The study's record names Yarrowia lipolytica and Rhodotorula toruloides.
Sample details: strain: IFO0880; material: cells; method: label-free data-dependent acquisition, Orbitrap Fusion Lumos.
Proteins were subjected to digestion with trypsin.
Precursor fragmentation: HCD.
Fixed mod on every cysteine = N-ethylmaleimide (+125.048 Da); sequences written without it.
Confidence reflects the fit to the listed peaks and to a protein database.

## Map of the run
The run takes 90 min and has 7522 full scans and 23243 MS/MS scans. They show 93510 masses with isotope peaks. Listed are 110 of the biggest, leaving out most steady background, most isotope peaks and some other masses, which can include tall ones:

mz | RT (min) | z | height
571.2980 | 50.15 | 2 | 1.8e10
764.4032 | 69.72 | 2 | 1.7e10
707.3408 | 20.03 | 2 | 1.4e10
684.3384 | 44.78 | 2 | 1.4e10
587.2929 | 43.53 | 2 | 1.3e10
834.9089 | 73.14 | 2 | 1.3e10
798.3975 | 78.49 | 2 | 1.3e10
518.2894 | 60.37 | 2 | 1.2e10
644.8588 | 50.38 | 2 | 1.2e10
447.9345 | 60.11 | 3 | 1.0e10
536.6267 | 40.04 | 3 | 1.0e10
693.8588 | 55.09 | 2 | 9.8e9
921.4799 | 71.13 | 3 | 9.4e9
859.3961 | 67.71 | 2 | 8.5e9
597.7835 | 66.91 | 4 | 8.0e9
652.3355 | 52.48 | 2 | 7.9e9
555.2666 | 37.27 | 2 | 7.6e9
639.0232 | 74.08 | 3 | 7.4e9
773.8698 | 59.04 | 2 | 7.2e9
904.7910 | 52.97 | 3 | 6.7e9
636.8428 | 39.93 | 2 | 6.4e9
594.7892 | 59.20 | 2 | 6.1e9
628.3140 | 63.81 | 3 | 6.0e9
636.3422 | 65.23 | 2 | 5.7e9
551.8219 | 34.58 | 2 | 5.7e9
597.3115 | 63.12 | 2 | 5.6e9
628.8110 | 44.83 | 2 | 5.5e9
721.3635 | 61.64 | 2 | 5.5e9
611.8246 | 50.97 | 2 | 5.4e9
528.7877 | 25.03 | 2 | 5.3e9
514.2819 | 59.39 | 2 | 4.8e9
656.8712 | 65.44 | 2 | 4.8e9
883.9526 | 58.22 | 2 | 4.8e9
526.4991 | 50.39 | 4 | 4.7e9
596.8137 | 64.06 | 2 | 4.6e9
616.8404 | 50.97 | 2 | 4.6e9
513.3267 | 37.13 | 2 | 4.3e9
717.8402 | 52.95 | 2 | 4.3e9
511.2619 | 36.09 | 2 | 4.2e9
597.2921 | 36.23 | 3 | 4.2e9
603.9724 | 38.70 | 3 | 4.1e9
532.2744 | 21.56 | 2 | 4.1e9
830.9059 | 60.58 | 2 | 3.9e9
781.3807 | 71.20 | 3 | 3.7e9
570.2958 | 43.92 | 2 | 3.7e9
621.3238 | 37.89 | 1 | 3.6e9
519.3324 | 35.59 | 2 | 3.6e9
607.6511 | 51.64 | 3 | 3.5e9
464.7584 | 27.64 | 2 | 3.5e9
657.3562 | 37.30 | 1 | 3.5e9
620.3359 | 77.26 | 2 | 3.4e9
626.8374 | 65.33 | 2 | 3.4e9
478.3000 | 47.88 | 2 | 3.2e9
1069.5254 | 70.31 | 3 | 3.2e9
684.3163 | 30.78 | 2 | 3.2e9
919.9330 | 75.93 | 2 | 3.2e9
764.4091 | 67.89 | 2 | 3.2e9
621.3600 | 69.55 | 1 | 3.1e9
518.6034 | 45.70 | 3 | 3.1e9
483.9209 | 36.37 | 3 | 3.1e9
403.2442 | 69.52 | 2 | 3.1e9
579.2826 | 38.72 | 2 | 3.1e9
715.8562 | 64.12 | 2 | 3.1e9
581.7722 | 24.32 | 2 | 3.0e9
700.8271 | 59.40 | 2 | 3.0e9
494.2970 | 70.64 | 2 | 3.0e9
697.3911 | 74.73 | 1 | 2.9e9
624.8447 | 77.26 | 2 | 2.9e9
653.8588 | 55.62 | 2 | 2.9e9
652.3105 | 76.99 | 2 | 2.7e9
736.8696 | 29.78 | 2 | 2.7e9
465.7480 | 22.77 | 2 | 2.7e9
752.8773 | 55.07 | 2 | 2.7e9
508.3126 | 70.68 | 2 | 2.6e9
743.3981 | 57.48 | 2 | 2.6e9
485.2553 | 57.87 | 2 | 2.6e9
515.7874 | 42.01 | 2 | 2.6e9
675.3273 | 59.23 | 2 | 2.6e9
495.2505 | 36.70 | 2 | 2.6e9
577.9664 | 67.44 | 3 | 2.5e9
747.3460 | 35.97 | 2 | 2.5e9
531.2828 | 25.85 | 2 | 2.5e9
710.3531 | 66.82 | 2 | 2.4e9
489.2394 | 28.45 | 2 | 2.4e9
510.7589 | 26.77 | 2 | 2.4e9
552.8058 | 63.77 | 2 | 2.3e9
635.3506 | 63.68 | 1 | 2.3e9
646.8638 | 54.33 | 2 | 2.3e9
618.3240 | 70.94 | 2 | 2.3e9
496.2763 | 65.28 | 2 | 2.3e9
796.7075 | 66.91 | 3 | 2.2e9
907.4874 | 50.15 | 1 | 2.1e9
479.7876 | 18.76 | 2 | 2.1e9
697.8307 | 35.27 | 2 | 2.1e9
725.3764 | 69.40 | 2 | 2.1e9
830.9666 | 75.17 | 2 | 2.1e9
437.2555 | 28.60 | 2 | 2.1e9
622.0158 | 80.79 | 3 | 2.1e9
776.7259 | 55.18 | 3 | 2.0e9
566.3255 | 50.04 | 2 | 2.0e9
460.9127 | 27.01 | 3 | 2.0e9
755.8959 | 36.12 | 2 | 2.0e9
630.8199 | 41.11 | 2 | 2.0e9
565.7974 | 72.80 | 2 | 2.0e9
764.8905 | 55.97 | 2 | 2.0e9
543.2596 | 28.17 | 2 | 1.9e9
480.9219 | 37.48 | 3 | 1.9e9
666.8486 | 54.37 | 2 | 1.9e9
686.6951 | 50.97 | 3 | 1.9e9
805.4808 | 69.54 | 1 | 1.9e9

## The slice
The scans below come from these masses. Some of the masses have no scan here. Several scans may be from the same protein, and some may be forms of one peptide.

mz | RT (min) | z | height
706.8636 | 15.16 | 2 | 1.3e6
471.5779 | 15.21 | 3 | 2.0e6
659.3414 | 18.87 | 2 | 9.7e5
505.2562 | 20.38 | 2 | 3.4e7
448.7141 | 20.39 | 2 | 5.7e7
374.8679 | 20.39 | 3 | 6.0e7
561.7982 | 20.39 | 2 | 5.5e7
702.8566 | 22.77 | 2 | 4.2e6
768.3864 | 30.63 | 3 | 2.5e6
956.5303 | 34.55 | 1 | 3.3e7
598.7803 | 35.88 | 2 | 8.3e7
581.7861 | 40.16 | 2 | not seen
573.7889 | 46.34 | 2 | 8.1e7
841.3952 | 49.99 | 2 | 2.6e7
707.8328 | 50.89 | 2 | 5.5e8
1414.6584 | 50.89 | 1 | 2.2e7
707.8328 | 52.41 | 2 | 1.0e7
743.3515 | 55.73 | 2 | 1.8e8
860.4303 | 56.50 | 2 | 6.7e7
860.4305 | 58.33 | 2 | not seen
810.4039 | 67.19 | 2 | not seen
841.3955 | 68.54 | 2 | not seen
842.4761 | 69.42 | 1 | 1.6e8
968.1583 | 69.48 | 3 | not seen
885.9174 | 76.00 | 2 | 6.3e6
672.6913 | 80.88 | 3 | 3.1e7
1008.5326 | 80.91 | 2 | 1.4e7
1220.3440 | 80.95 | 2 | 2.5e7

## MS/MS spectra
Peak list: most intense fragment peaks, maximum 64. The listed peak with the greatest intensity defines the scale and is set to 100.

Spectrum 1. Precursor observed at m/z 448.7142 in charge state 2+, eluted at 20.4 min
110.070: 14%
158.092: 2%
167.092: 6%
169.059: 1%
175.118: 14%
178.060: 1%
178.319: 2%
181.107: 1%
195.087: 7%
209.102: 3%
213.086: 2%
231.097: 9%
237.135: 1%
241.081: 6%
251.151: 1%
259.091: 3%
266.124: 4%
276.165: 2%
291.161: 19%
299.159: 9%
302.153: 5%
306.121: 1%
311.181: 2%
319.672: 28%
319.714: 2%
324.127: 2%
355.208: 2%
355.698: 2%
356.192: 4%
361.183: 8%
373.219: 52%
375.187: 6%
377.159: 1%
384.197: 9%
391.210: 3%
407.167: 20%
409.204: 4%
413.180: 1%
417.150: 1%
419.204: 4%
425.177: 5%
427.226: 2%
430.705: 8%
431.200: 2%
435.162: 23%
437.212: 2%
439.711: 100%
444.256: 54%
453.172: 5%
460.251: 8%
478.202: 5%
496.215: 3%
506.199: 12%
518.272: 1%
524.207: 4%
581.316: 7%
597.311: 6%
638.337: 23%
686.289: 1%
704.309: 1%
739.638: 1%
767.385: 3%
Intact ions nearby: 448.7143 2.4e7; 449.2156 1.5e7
Assignment: EEGHAPTR
Match probability: 99%
Other candidates: none found
Identified fragments:
immonium H	110.070
y1-17	158.092
internal GH-28	167.092
y1	175.118
internal HA-28	181.107
internal GH	195.087
internal HA	209.102
a2	231.097
b2-18	241.081
b2	259.091
internal GHA	266.124
y2	276.165
y5^2+	291.161
internal EGH-18	306.121
y6^2+	319.672
internal EGH	324.127
y3-18	355.208
y3-17	356.192
y3	373.219
y7-18^2+	375.187
y7^2+	384.197
a4	425.177
y4-17	427.226
b4-18	435.162
precursor-18^2+	439.711
y4	444.256
b4	453.172
a5	496.215
b5-18	506.199
b5	524.207
y5	581.316
y6	638.337
b7-18	704.309
y7	767.385

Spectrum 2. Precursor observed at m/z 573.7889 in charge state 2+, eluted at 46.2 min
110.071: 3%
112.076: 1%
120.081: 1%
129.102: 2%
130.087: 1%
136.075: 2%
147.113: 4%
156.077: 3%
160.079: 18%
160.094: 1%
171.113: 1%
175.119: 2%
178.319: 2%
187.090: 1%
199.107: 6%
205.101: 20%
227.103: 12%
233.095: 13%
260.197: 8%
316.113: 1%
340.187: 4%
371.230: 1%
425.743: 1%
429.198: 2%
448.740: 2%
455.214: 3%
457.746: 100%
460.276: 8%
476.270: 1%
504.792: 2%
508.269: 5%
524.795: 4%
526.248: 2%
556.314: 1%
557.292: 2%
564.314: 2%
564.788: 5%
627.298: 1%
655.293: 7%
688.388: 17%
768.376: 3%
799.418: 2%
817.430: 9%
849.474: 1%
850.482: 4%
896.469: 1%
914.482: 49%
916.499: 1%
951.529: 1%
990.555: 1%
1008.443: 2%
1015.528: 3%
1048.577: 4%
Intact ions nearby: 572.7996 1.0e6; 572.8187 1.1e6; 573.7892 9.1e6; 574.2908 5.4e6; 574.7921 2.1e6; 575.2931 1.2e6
Assignment: MTPELDAEIK
Match probability: 99%
Other candidates: none found
Identified fragments:
y1-18	129.102
y1-17	130.087
y1	147.113
internal TP-28	171.113
internal TP	199.107
a2	205.101
internal PE	227.103
b2	233.095
y2	260.197
internal DAE	316.113
internal PEL	340.187
y3-18	371.230
internal ELDA	429.198
y8-18^2+	448.740
internal PELD	455.214
y8^2+	457.746
y4	460.276
y9^2+	508.269
internal PELDA	526.248
y5-18	557.292
precursor-18^2+	564.788
internal PELDAE	655.293
y6	688.388
y7-18	799.418
y7	817.430
y8-18	896.469
y8	914.482
y9	1015.528

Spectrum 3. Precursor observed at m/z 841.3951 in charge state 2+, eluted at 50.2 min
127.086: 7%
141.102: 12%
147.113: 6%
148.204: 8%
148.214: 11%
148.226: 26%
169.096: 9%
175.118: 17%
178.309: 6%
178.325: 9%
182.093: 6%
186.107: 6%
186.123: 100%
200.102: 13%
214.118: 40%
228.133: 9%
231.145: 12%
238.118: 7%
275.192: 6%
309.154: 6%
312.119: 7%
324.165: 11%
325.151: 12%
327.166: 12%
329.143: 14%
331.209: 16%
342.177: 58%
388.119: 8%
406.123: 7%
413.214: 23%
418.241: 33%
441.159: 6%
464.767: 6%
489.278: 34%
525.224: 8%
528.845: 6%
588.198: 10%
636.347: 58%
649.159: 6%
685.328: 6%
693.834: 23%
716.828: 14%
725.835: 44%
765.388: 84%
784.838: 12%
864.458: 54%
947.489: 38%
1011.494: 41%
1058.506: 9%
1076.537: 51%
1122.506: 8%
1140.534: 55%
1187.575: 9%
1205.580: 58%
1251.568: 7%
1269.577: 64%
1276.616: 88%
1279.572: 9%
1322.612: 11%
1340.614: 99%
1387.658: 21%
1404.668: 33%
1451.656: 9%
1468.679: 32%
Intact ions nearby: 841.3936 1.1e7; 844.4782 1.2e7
Assignment: NVQAEEM(ox)VEFASGVR
Match probability: 99%
Other candidates: none found
Identified fragments:
y1	175.118
a2	186.123
internal QA	200.102
b2	214.118
internal VQ	228.133
b3-18	324.165
b3-17	325.151
internal QAE	329.143
y3	331.209
b3	342.177
b4	413.214
y4	418.241
y5	489.278
y6	636.347
y13-18^2+	725.835
y7	765.388
y8	864.458
y9-64	947.489
y9	1011.494
y10-64	1076.537
y10	1140.534
y11-64	1205.580
y11-18	1251.568
y11	1269.577
y12-64	1276.616
y12-18	1322.612
y12	1340.614
y13-64	1404.668
y13-17	1451.656
y13	1468.679

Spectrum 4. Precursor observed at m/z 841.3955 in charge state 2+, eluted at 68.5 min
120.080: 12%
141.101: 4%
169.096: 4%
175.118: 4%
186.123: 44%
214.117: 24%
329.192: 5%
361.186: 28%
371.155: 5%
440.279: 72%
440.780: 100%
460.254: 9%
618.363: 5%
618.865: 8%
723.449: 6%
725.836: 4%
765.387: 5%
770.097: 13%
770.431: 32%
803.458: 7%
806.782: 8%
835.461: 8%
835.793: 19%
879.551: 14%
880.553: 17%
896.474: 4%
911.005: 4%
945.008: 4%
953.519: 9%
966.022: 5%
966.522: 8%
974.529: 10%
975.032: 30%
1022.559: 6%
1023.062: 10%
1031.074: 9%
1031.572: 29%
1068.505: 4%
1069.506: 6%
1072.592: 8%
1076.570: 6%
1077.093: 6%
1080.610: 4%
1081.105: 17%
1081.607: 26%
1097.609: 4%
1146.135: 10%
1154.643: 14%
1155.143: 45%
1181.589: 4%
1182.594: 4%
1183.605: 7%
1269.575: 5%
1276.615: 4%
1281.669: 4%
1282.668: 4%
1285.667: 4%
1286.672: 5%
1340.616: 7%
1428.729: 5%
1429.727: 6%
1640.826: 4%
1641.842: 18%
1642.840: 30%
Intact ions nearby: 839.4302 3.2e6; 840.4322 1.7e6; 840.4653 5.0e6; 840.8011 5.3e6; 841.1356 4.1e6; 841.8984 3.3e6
The same precursor as scan 3, but 18 min later. The peaks in common include scan 3's b2, y1, y7, y11 and y12.
Assignment: NVQAEEM(ox)VEFASGVR
Match probability: 90%
Other candidates: none found
Identified fragments:
immonium F	120.080
y1	175.118
a2	186.123
b2	214.117
y13-18^2+	725.836
y7	765.387
y11	1269.575
y12-64	1276.615
y12	1340.616
Probable second peptide in the scan: NVFVIGATNRPDQIDPALLRPGR (3+, m/z 840.47): y3 329.192, b3 361.186, b4 460.254, y8 879.551, b10 1072.592, b15 1640.826

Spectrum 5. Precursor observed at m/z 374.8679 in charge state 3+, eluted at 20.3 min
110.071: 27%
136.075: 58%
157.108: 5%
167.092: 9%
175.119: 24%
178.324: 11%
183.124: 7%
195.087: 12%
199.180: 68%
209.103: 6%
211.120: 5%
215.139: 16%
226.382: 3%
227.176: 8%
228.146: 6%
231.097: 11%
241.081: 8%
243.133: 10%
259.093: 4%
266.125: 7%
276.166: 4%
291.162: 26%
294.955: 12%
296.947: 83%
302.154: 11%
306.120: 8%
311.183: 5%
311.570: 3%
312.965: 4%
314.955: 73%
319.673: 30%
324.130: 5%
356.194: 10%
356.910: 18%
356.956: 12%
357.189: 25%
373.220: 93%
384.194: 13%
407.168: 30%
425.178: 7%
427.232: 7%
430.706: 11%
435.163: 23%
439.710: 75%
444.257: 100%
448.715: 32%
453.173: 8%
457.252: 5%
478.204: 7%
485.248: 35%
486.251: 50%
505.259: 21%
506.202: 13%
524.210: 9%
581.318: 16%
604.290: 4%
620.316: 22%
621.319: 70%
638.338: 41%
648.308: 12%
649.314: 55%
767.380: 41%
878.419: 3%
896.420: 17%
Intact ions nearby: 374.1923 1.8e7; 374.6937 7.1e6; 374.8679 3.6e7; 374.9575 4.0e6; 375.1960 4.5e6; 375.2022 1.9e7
Relative to scan 1, this peptide measures about 226.17 Da heavier. The two peak together, so the shorter may have broken off the longer in the ion source. Recurring here: that scan's y3, y4, y5, y5^2+, y6, y6^2+, y7 and y7^2+.
Assignment: LIEEGHAPTR
Match probability: 99%
Other candidates: none found
Identified fragments:
immonium H	110.071
y1-18	157.108
internal GH-28	167.092
y1	175.119
internal GH	195.087
a2	199.180
internal HA	209.103
internal IE-28	215.139
b2	227.176
internal EE-28	231.097
internal EE-18	241.081
internal IE	243.133
internal EE	259.093
internal GHA	266.125
y2	276.166
y5^2+	291.162
internal EGH-18	306.120
y6^2+	319.673
internal EGH	324.130
y3-17	356.194
y3	373.220
y7^2+	384.194
y4-17	427.232
y8-18^2+	439.710
y4	444.257
y8^2+	448.715
internal EEGH	453.173
y9^2+	505.259
y5	581.318
y6	638.338
y7	767.380
y8-18	878.419
y8	896.420

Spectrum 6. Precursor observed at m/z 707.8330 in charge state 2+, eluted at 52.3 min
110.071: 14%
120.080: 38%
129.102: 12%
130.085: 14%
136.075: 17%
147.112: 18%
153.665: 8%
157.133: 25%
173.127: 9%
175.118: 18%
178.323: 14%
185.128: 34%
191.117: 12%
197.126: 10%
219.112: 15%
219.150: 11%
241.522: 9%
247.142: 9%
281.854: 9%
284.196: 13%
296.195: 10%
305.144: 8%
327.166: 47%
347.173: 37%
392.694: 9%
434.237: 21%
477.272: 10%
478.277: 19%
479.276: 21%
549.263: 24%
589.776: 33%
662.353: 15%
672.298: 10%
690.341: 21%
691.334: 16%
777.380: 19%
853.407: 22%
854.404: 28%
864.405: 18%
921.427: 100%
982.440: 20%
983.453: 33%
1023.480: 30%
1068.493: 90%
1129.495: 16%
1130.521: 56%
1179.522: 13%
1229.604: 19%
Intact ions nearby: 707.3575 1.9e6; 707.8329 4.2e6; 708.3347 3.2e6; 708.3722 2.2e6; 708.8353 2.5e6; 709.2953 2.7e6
Assignment: FAQFGSDLDASTR
Match probability: 99%
Other candidates: none found
Identified fragments:
immonium F	120.080
y1	175.118
a2	191.117
b2	219.112
b3	347.173
y4	434.237
y5	549.263
y11-18^2+	589.776
y6	662.353
y7	777.380
y8	864.405
y9	921.427
y10	1068.493
y11-17	1179.522

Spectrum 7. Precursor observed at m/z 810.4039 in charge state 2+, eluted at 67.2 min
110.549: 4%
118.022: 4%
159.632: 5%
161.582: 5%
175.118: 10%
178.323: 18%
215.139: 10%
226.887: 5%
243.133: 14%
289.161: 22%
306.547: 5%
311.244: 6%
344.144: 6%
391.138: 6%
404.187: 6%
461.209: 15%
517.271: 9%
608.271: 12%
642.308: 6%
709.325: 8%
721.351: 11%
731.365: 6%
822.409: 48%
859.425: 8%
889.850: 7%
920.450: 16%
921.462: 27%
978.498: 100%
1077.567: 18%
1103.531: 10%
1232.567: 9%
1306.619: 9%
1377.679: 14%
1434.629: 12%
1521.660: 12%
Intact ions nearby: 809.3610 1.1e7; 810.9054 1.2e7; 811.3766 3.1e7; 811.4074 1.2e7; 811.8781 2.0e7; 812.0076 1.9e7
Assignment: LEADNVGVTIFGNDR
Match probability: 98%
Other candidates: none found
Identified fragments:
y1	175.118
a2	215.139
b2	243.133
y3	404.187
y4	461.209
y5	608.271
b6	642.308
y6	721.351
y7	822.409
y9	978.498
y10	1077.567
y12	1306.619
y13	1377.679

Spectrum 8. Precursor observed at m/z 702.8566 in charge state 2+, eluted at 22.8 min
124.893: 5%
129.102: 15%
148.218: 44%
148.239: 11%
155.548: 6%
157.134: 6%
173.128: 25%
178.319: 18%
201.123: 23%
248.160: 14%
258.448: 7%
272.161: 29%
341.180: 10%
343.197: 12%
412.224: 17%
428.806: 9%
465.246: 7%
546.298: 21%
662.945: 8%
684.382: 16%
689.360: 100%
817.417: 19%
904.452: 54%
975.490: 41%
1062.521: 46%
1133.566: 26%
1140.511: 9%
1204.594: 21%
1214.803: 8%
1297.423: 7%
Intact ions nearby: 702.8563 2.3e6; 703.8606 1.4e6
Assignment: SLAASASQPTTSQR
Match probability: 99%
Other candidates: none found
Identified fragments:
a2	173.128
b2	201.123
b3	272.161
b4	343.197
b5-18	412.224
y6	689.360
y7	817.417
y8	904.452
y9	975.490
y10	1062.521
y11	1133.566
y12	1204.594

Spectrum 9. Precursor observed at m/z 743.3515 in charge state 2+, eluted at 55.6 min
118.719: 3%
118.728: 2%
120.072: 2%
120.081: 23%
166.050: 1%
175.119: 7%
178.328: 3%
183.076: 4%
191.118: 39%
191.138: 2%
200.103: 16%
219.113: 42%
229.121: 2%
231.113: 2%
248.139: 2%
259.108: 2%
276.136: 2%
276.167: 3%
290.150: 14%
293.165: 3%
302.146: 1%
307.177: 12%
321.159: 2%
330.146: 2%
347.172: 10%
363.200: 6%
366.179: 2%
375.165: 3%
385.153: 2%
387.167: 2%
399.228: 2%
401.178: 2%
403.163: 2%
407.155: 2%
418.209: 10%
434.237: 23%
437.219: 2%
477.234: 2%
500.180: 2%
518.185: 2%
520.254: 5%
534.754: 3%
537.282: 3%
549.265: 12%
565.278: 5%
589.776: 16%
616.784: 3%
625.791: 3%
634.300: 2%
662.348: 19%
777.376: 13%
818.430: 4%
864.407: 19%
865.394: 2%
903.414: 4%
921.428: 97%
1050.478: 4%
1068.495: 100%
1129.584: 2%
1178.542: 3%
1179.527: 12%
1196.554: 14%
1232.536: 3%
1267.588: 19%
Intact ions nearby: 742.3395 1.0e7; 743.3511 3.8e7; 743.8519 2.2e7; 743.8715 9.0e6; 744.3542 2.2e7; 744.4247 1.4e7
Compared with scan 6, this peptide measures about 71.04 Da heavier. Shared peaks include that scan's y1, y4, y5, y6, y7, y8, y9 and y10. Moved by the same mass: that scan's b2 to 290.150 (b3 here), b3 to 418.209 (b4 here).
Assignment: AFAQFGSDLDASTR
Match probability: 99%
Other candidates: none found
Identified fragments:
immonium F	120.081
y1	175.119
a2	191.118
internal AQ	200.103
b2	219.113
internal DL	229.121
internal QF-28	248.139
internal QF	276.136
y2	276.167
b3	290.150
internal FAQ	347.172
y3	363.200
b4-17	401.178
internal FGSD	407.155
b4	418.209
y4	434.237
y10^2+	534.754
a5	537.282
y5	549.265
b5	565.278
y11-18^2+	589.776
y12-17^2+	625.791
y12^2+	634.300
y6	662.348
y7	777.376
y8	864.407
y9-18	903.414
y9	921.428
y10-18	1050.478
y10	1068.495
y11-18	1178.542
y11-17	1179.527
y11	1196.554
y12	1267.588

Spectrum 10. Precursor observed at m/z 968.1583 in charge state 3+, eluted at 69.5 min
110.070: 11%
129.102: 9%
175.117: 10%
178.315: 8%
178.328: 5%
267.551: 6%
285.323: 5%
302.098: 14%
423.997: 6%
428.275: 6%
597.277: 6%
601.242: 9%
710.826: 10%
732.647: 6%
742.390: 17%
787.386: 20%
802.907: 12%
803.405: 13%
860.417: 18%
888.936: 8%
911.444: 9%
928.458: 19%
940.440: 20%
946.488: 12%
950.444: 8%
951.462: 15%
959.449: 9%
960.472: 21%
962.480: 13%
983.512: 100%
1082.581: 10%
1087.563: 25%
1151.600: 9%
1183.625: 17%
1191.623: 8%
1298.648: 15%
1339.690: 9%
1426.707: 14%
Assignment: GEDEGLKPVVLMAHQDTVPVPAVTEDR
Match probability: 90%
Other candidates: none found
Identified fragments:
immonium H	110.070
y1	175.117
b3	302.098
b6	601.242
y7	787.386
b15^2+	802.907
b15^2+ 13C	803.405
b16^2+	860.417
b18-18^2+	951.462
b18^2+	960.472
precursor-17^3+	962.480
y9	983.512
y10	1082.581
y20^2+	1087.563
y21^2+	1151.600
y11	1183.625
y12	1298.648
b13	1339.690
y13	1426.707

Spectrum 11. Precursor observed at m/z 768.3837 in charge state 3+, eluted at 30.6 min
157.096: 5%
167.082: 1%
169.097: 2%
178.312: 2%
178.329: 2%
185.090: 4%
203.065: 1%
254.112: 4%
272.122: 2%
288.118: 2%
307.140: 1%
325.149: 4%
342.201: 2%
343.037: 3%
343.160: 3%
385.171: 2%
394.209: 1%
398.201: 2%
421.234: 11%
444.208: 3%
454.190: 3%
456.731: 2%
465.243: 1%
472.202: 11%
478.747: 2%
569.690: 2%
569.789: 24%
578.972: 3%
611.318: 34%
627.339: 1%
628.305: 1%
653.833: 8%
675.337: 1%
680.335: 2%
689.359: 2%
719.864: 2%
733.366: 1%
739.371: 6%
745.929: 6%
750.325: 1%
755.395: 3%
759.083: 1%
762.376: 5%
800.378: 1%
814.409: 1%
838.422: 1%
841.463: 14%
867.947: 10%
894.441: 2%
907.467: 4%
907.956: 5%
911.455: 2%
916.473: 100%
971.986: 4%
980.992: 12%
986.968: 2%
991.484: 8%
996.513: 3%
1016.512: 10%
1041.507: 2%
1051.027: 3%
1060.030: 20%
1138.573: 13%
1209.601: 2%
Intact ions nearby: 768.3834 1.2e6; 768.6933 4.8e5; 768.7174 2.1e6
Assignment: SPSAEPPQAASQPVN(deam)GTPASPRR
Match probability: 90%
Other candidates: none found
Identified fragments:
a2	157.096
b2-18	167.082
internal PA	169.097
b2	185.090
b3-18	254.112
b3	272.122
internal SAE	288.118
b4-18	325.149
y6^2+	342.201
b4	343.160
internal PSAE	385.171
internal PPQA	394.209
y8^2+	421.234
a5	444.208
b5-18	454.190
internal PPQAA	465.243
b5	472.202
y9^2+	478.747
y13-18^2+	675.337
y14^2+	719.864
y22^3+	739.371
y15^2+	755.395
precursor-18^3+	762.376
y8	841.463
y17^2+	867.947
y18-18^2+	907.467
y18-17^2+	907.956
y18^2+	916.473
y19-18^2+	971.986
y19^2+	980.992
y20^2+	1016.512
y21-18^2+	1051.027
y21^2+	1060.030

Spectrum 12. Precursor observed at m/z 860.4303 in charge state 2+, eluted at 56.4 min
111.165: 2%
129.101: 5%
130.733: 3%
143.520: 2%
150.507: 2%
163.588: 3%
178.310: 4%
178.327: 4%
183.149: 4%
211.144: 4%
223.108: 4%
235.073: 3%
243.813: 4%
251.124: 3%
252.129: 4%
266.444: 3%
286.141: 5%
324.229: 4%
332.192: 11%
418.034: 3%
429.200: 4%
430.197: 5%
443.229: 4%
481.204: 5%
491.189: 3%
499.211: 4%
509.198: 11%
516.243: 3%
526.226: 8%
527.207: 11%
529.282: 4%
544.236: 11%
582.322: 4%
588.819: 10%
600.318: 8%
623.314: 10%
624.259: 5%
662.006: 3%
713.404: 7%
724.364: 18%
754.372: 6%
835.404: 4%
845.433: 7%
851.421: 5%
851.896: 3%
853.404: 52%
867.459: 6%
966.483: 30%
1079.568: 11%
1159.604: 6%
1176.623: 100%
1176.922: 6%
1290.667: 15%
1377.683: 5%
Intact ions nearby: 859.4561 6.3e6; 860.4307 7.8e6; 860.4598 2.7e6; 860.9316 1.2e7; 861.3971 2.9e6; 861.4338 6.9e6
Assignment: LGDGSNPLIETYQNAK
Match probability: 99%
Other candidates: none found
Identified fragments:
y1-18	129.101
internal PL-28	183.149
internal PL	211.144
b3	286.141
internal PLI	324.229
y3	332.192
b5	430.197
y4-17	443.229
a6	516.243
b6-18	526.226
b6-17	527.207
b6	544.236
y10^2+	588.819
y5	623.314
b7-17	624.259
y6	724.364
b8	754.372
y7-18	835.404
precursor-18^2+	851.421
y7	853.404
b9	867.459
y8	966.483
y9	1079.568
y10-17	1159.604
y10	1176.623
y11	1290.667
y12	1377.683

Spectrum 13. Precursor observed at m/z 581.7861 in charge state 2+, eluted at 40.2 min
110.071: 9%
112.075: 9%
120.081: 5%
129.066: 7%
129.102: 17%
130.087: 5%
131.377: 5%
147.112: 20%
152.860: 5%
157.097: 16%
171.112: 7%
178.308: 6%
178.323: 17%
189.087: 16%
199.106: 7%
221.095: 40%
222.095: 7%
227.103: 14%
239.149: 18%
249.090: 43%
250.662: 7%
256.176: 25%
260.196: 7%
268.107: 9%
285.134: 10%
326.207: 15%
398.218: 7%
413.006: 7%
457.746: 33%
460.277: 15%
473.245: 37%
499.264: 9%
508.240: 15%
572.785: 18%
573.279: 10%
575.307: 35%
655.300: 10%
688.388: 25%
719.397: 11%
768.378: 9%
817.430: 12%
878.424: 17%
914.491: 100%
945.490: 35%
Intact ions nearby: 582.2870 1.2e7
Against scan 2, the neutral mass is about 15.99 Da heavier. Recurring here: scan 2's y1, y2, y4, y6, y7, y8 and y8^2+. Shifted by that mass: that scan's b2 to 249.090.
Assignment: M(ox)TPELDAEIK
Match probability: 99%
Other candidates: none found
Identified fragments:
y1-18	129.102
y1-17	130.087
y1	147.112
internal TP-28	171.112
internal TP	199.106
a2	221.095
a2 13C	222.095
internal PE	227.103
b2	249.090
y2	260.196
y8^2+	457.746
y4	460.277
y9-18^2+	499.264
precursor-18^2+	572.785
precursor-17^2+	573.279
y5	575.307
y6	688.388
y7	817.430
y8	914.491

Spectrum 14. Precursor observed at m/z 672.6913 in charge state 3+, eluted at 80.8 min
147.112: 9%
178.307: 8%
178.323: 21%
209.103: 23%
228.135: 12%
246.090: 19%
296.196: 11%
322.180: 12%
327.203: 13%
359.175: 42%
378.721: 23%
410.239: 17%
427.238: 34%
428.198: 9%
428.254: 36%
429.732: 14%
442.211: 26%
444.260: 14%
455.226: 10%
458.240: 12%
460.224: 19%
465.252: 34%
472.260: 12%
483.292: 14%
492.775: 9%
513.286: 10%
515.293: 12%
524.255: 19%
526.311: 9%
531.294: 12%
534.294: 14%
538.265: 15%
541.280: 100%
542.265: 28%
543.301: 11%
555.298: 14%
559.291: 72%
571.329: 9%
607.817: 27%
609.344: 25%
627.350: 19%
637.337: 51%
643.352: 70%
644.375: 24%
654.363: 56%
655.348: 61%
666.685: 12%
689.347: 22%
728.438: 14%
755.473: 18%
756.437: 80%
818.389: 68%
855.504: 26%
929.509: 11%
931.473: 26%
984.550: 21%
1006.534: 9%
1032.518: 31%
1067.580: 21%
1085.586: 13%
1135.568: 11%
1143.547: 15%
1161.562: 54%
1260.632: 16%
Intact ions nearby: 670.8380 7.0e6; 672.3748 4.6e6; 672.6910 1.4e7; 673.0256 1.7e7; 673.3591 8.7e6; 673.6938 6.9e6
Assignment: RSTVAQLVQ(deam)TLEENDALK
Match probability: 99%
Other candidates: none found
Identified fragments:
y1	147.112
b6^2+	322.180
b7^2+	378.721
b8^2+	428.254
b4	444.260
b9^2+	492.775
b5	515.293
b10-18^2+	534.294
b10^2+	543.301
b6	643.352
precursor-18^3+	666.685
y6	689.347
a7	728.438
b7	756.437
y7	818.389
b8	855.504
y8	931.473
b9	984.550
y9	1032.518
b10-18	1067.580
b10	1085.586
y10-18	1143.547
y10	1161.562
y11	1260.632

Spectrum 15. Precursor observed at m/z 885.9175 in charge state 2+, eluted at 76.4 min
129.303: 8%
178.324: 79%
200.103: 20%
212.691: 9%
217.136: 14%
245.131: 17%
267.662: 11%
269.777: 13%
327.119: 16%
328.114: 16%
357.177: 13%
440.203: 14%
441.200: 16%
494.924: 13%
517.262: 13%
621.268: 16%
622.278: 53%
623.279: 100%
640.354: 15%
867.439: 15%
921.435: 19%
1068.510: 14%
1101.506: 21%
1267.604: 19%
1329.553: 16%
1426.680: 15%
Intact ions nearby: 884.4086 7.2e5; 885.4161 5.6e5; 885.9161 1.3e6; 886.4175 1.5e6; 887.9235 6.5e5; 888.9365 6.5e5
Relative to scan 9, the neutral mass is about 285.13 Da heavier. Shared peaks include that scan's y9, y10 and y12.
Assignment: DVAAFAQFGSDLDASTR
Match probability: 90%
Other candidates: none found
Identified fragments:
b4	357.177
y9	921.435
y10	1068.510
y12	1267.604

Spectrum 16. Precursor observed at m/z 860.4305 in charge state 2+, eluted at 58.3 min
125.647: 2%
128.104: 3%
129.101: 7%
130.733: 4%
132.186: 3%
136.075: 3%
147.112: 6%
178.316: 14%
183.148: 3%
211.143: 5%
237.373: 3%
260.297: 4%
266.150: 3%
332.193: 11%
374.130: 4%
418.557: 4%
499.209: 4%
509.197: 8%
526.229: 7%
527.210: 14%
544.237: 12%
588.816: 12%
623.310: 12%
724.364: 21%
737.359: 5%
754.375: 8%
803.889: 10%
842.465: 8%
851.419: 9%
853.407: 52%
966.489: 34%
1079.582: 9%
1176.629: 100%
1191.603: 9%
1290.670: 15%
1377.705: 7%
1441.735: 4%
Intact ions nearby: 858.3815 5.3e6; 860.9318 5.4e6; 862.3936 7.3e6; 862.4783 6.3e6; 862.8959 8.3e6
Same precursor as scan 12, but 2 min later. Shared peaks include that scan's y6, y7, y8, y9, y10, y10^2+, y11 and y12.
Assignment: LGDGSNPLIETYQNAK
Match probability: 99%
Other candidates: none found
Identified fragments:
y1-18	129.101
immonium Y	136.075
y1	147.112
internal PL-28	183.148
internal PL	211.143
y3	332.193
internal DGSN	374.130
b6-18	526.229
b6-17	527.210
b6	544.237
y10^2+	588.816
y5	623.310
y6	724.364
b8	754.375
y15^2+	803.889
precursor-18^2+	851.419
y7	853.407
y8	966.489
y9	1079.582
y10	1176.629
y11	1290.670
y12	1377.705

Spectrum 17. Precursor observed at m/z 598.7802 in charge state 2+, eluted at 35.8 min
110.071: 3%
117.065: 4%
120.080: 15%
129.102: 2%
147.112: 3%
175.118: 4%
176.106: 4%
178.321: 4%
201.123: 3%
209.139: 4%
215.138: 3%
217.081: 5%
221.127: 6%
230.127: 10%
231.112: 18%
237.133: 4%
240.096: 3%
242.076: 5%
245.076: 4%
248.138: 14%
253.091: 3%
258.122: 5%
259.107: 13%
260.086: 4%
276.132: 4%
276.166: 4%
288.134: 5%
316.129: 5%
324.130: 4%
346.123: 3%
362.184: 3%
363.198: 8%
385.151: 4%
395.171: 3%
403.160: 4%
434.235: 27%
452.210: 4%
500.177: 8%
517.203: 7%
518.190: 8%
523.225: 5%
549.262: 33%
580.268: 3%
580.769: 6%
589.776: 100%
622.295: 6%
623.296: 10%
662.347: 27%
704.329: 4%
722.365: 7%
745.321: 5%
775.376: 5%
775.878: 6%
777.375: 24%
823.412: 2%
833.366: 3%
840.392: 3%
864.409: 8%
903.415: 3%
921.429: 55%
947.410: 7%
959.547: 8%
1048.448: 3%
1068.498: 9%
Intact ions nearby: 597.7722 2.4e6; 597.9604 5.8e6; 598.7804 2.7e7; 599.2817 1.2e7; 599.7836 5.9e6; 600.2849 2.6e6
Against scan 6, this peptide measures about 218.11 Da lighter. Shared peaks include that scan's y1, y4, y5, y6, y7, y8, y9 and y10.
Assignment: QFGSDLDASTR
Match probability: 99%
Other candidates: none found
Identified fragments:
immonium F	120.080
y1	175.118
internal GSD-18	242.076
a2	248.138
b2-18	258.122
b2-17	259.107
internal GSD	260.086
b2	276.132
y2	276.166
b3-17	316.129
y3	363.198
b4-17	403.160
y4	434.235
y9-18^2+	452.210
b5-18	517.203
b5-17	518.190
y5	549.262
precursor-18^2+	589.776
y6	662.347
b7-18	745.321
y7	777.375
y8	864.409
y9-18	903.415
y9	921.429
y10	1068.498

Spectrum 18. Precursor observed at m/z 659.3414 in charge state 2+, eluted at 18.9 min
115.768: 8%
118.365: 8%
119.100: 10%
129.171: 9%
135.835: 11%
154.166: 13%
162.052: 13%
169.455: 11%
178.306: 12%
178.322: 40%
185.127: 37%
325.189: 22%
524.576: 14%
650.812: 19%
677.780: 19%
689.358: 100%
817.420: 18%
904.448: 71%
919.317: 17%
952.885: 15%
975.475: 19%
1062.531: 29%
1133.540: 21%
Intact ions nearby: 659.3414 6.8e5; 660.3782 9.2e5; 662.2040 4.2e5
Relative to scan 8, the neutral mass is about 87.03 Da lighter. The peaks in common include that scan's y6, y7, y8, y9 and y10. Moved by the same mass: scan 8's b3 to 185.127 (b2 here).
Assignment: LAASASQPTTSQR
Match probability: 99%
Other candidates: none found
Identified fragments:
b2	185.127
b4-18	325.189
y6	689.358
y7	817.420
y8	904.448
y9	975.475
y10	1062.531
y11	1133.540

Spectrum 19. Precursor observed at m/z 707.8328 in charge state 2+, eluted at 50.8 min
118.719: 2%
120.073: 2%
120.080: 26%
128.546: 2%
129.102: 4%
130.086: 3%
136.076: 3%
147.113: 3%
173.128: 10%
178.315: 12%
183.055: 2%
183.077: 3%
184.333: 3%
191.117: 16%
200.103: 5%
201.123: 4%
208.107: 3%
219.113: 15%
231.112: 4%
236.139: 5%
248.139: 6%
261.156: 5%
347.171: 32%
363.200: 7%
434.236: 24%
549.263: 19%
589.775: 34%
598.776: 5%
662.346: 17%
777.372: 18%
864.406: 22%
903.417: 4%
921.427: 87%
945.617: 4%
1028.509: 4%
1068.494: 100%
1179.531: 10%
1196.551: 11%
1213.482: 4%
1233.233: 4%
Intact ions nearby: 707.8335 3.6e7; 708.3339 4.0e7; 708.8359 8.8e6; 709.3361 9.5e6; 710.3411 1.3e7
Same precursor as scan 6, but 2 min earlier. Shared peaks include scan 6's b3, y4, y5, y6, y7, y8, y9 and y10.
Assignment: FAQFGSDLDASTR
Match probability: 99%
Other candidates: none found
Identified fragments:
immonium F	120.080
a2	191.117
internal AQ	200.103
b2	219.113
b3	347.171
y3	363.200
y4	434.236
y5	549.263
y11-18^2+	589.775
y11^2+	598.776
y6	662.346
y7	777.372
y8	864.406
y9-18	903.417
y9	921.427
y10	1068.494
y11-17	1179.531
y11	1196.551

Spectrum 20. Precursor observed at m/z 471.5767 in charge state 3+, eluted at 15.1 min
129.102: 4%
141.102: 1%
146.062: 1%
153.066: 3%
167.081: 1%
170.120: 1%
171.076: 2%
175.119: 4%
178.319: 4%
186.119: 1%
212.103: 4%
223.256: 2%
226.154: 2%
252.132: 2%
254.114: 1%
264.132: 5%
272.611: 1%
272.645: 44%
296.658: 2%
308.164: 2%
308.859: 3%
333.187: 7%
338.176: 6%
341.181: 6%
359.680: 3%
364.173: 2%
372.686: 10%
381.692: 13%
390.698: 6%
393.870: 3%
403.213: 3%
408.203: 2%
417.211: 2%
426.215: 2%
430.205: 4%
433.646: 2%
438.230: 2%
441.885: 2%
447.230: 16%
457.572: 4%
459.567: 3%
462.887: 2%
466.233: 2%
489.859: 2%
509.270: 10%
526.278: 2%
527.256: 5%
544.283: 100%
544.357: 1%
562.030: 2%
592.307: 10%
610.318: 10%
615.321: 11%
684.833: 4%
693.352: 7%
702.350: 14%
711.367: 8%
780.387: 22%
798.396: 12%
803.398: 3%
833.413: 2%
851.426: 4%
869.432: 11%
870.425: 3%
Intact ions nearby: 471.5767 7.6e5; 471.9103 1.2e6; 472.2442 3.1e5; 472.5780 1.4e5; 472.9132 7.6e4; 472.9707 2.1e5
Assignment: KPDPATTSAPNSAR
Match probability: 99%
Other candidates: none found
Identified fragments:
y1	175.119
internal PN	212.103
b2	226.154
y5-17^2+	264.132
y5^2+	272.645
b6-18^2+	296.658
y6^2+	308.164
y3	333.187
b3	341.181
b8-18^2+	390.698
b9-18^2+	426.215
y4-17	430.205
b4	438.230
y4	447.230
b5	509.270
y5-18	526.278
y5-17	527.256
y5	544.283
b6-18	592.307
b6	610.318
y6	615.321
b7-18	693.352
y7	702.350
b7	711.367
b8-18	780.387
b8	798.396
y8	803.398
b9-18	851.426
b9	869.432

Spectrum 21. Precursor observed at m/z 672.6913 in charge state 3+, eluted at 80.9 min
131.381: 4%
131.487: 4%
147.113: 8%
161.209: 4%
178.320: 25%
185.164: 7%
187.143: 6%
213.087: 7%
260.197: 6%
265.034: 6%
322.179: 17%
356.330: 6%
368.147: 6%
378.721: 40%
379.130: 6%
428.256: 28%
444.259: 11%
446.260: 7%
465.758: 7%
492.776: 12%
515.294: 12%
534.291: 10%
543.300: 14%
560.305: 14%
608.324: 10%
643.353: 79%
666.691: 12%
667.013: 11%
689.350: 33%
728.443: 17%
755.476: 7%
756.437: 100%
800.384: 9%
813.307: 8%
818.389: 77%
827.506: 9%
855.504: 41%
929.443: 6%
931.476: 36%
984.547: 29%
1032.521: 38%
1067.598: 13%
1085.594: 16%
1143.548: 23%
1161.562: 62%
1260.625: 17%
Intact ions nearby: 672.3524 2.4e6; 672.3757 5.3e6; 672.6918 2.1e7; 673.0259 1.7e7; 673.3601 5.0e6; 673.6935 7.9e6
Same precursor as scan 14 and at about the same time. Shared peaks include that scan's b10^2+, y1, y6, y7, y8, y9, y10 and y11.
Assignment: RSTVAQLVQ(deam)TLEENDALK
Match probability: 99%
Other candidates: none found
Identified fragments:
y1	147.113
y2	260.197
b6^2+	322.179
b7^2+	378.721
b8^2+	428.256
b4	444.259
y4	446.260
b9^2+	492.776
b5	515.294
b10-18^2+	534.291
b10^2+	543.300
y5	560.305
b6	643.353
precursor-18^3+	666.691
precursor-17^3+	667.013
y6	689.350
a7	728.443
b7	756.437
y7-18	800.384
y7	818.389
a8	827.506
b8	855.504
y8	931.476
b9	984.547
y9	1032.521
b10	1085.594
y10-18	1143.548
y10	1161.562
y11	1260.625

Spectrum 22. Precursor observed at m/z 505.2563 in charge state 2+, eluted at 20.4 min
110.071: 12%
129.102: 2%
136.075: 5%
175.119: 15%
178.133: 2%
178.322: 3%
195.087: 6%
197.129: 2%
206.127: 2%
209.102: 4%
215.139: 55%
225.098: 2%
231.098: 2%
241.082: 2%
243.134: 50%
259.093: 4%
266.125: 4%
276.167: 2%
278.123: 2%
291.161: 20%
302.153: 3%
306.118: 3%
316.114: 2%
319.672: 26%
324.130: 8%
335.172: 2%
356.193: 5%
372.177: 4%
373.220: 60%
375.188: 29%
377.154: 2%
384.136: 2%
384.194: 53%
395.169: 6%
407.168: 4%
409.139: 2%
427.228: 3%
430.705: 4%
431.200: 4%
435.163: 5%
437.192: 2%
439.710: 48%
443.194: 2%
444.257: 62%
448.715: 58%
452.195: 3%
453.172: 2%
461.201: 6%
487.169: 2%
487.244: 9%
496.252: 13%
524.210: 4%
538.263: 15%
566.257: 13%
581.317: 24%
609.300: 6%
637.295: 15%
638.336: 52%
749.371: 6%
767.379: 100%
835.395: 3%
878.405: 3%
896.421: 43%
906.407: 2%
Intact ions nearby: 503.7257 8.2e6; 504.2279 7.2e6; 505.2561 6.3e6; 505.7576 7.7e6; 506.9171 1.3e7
Against scan 5, this peptide measures about 113.08 Da lighter. The two peak together, so the shorter may have broken off the longer in the ion source. Recurring here: that scan's y5, y5^2+, y6, y6^2+, y7, y7^2+, y8 and y8^2+.
Assignment: IEEGHAPTR
Match probability: 99%
Other candidates: none found
Identified fragments:
immonium H	110.071
y1	175.119
internal GH	195.087
internal HA	209.102
a2	215.139
internal EE-28	231.098
internal EE-18	241.082
b2	243.134
internal EE	259.093
internal GHA	266.125
y2	276.167
y5^2+	291.161
internal EGH-18	306.118
internal EEG	316.114
y6^2+	319.672
internal EGH	324.130
y3-17	356.193
b3	372.177
y3	373.220
y7-18^2+	375.188
y7^2+	384.194
internal EGHA	395.169
y4-17	427.228
y8-18^2+	439.710
y4	444.257
y8^2+	448.715
internal EEGH	453.172
precursor-18^2+	496.252
a5	538.263
b5	566.257
y5	581.317
a6	609.300
b6	637.295
y6	638.336
y7-18	749.371
y7	767.379
b8	835.395
y8-18	878.405
y8	896.421

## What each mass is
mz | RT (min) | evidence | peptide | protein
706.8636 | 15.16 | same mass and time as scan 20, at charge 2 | KPDPATTSAPNSAR | FGENESH: predicted gene_6.502 protein (A0A0K3CDA4)
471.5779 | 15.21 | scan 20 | KPDPATTSAPNSAR | FGENESH: predicted gene_6.502 protein (A0A0K3CDA4)
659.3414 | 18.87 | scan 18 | LAASASQPTTSQR | FGENESH: predicted gene_6.502 protein (A0A0K3CDA4)
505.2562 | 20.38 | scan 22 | IEEGHAPTR | FGENESH: predicted gene_3.98 protein (A0A0K3CF28)
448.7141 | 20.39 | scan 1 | EEGHAPTR | FGENESH: predicted gene_3.98 protein (A0A0K3CF28)
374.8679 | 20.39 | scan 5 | LIEEGHAPTR | FGENESH: predicted gene_3.98 protein (A0A0K3CF28)
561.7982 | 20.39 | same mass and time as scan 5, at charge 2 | LIEEGHAPTR | FGENESH: predicted gene_3.98 protein (A0A0K3CF28)
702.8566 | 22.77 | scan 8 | SLAASASQPTTSQR | FGENESH: predicted gene_6.502 protein (A0A0K3CDA4)
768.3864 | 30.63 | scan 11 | SPSAEPPQAASQPVN(deam)GTPASPRR | FGENESH: predicted gene_6.502 protein (A0A0K3CDA4)
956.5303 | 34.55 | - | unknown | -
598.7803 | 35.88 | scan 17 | QFGSDLDASTR | ATP synthase subunit alpha (A0A2T0A358)
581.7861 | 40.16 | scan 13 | M(ox)TPELDAEIK | ATP synthase subunit alpha (A0A2T0A358)
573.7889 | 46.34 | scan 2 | MTPELDAEIK | ATP synthase subunit alpha (A0A2T0A358)
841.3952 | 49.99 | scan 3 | NVQAEEM(ox)VEFASGVR | ATP synthase subunit alpha (A0A2T0A358)
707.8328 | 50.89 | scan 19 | FAQFGSDLDASTR | ATP synthase subunit alpha (A0A2T0A358)
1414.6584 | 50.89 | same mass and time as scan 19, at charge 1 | FAQFGSDLDASTR | ATP synthase subunit alpha (A0A2T0A358)
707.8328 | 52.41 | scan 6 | FAQFGSDLDASTR | ATP synthase subunit alpha (A0A2T0A358)
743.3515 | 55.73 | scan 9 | AFAQFGSDLDASTR | ATP synthase subunit alpha (A0A2T0A358)
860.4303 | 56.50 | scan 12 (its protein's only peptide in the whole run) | LGDGSNPLIETYQNAK | Protein arginine methyltransferase NDUFAF7 (A0A0K3CNK0) (rests on one peptide)
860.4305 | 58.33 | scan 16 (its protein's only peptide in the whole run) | LGDGSNPLIETYQNAK | Protein arginine methyltransferase NDUFAF7 (A0A0K3CNK0) (rests on one peptide)
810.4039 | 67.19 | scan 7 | LEADNVGVTIFGNDR | ATP synthase subunit alpha (A0A2T0A358)
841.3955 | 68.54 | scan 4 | NVQAEEM(ox)VEFASGVR | ATP synthase subunit alpha (A0A2T0A358)
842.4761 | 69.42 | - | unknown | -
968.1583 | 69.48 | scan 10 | GEDEGLKPVVLMAHQDTVPVPAVTEDR | FGENESH: predicted gene_3.98 protein (A0A0K3CF28)
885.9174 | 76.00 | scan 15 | DVAAFAQFGSDLDASTR | ATP synthase subunit alpha (A0A2T0A358)
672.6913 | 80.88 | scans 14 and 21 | RSTVAQLVQ(deam)TLEENDALK | ATP synthase subunit alpha (A0A2T0A358)
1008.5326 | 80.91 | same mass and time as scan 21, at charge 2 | RSTVAQLVQ(deam)TLEENDALK | ATP synthase subunit alpha (A0A2T0A358)
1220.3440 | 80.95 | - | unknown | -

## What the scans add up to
- Scans 1, 5, 10 and 22: 4 peptides of FGENESH: predicted gene_3.98 protein (FGENESH: predicted gene_3.98, A0A0K3CF28). These scans cover residues 720-746 and 784-793 of its 1128 residues.
- Scans 2, 3, 4, 6, 7, 9, 13, 14, 15, 17, 19 and 21: 8 peptides of ATP synthase subunit alpha (AAT19DRAFT_16359, A0A2T0A358). These scans cover residues 72-86, 92-106, 236-253, 425-441 and 513-522 of its 535 residues.
- Scans 8, 11, 18 and 20: 4 peptides of FGENESH: predicted gene_6.502 protein (FGENESH: predicted gene_6.502, A0A0K3CDA4). These scans cover residues 1298-1320, 1327-1340 and 1388-1401 of its 1516 residues.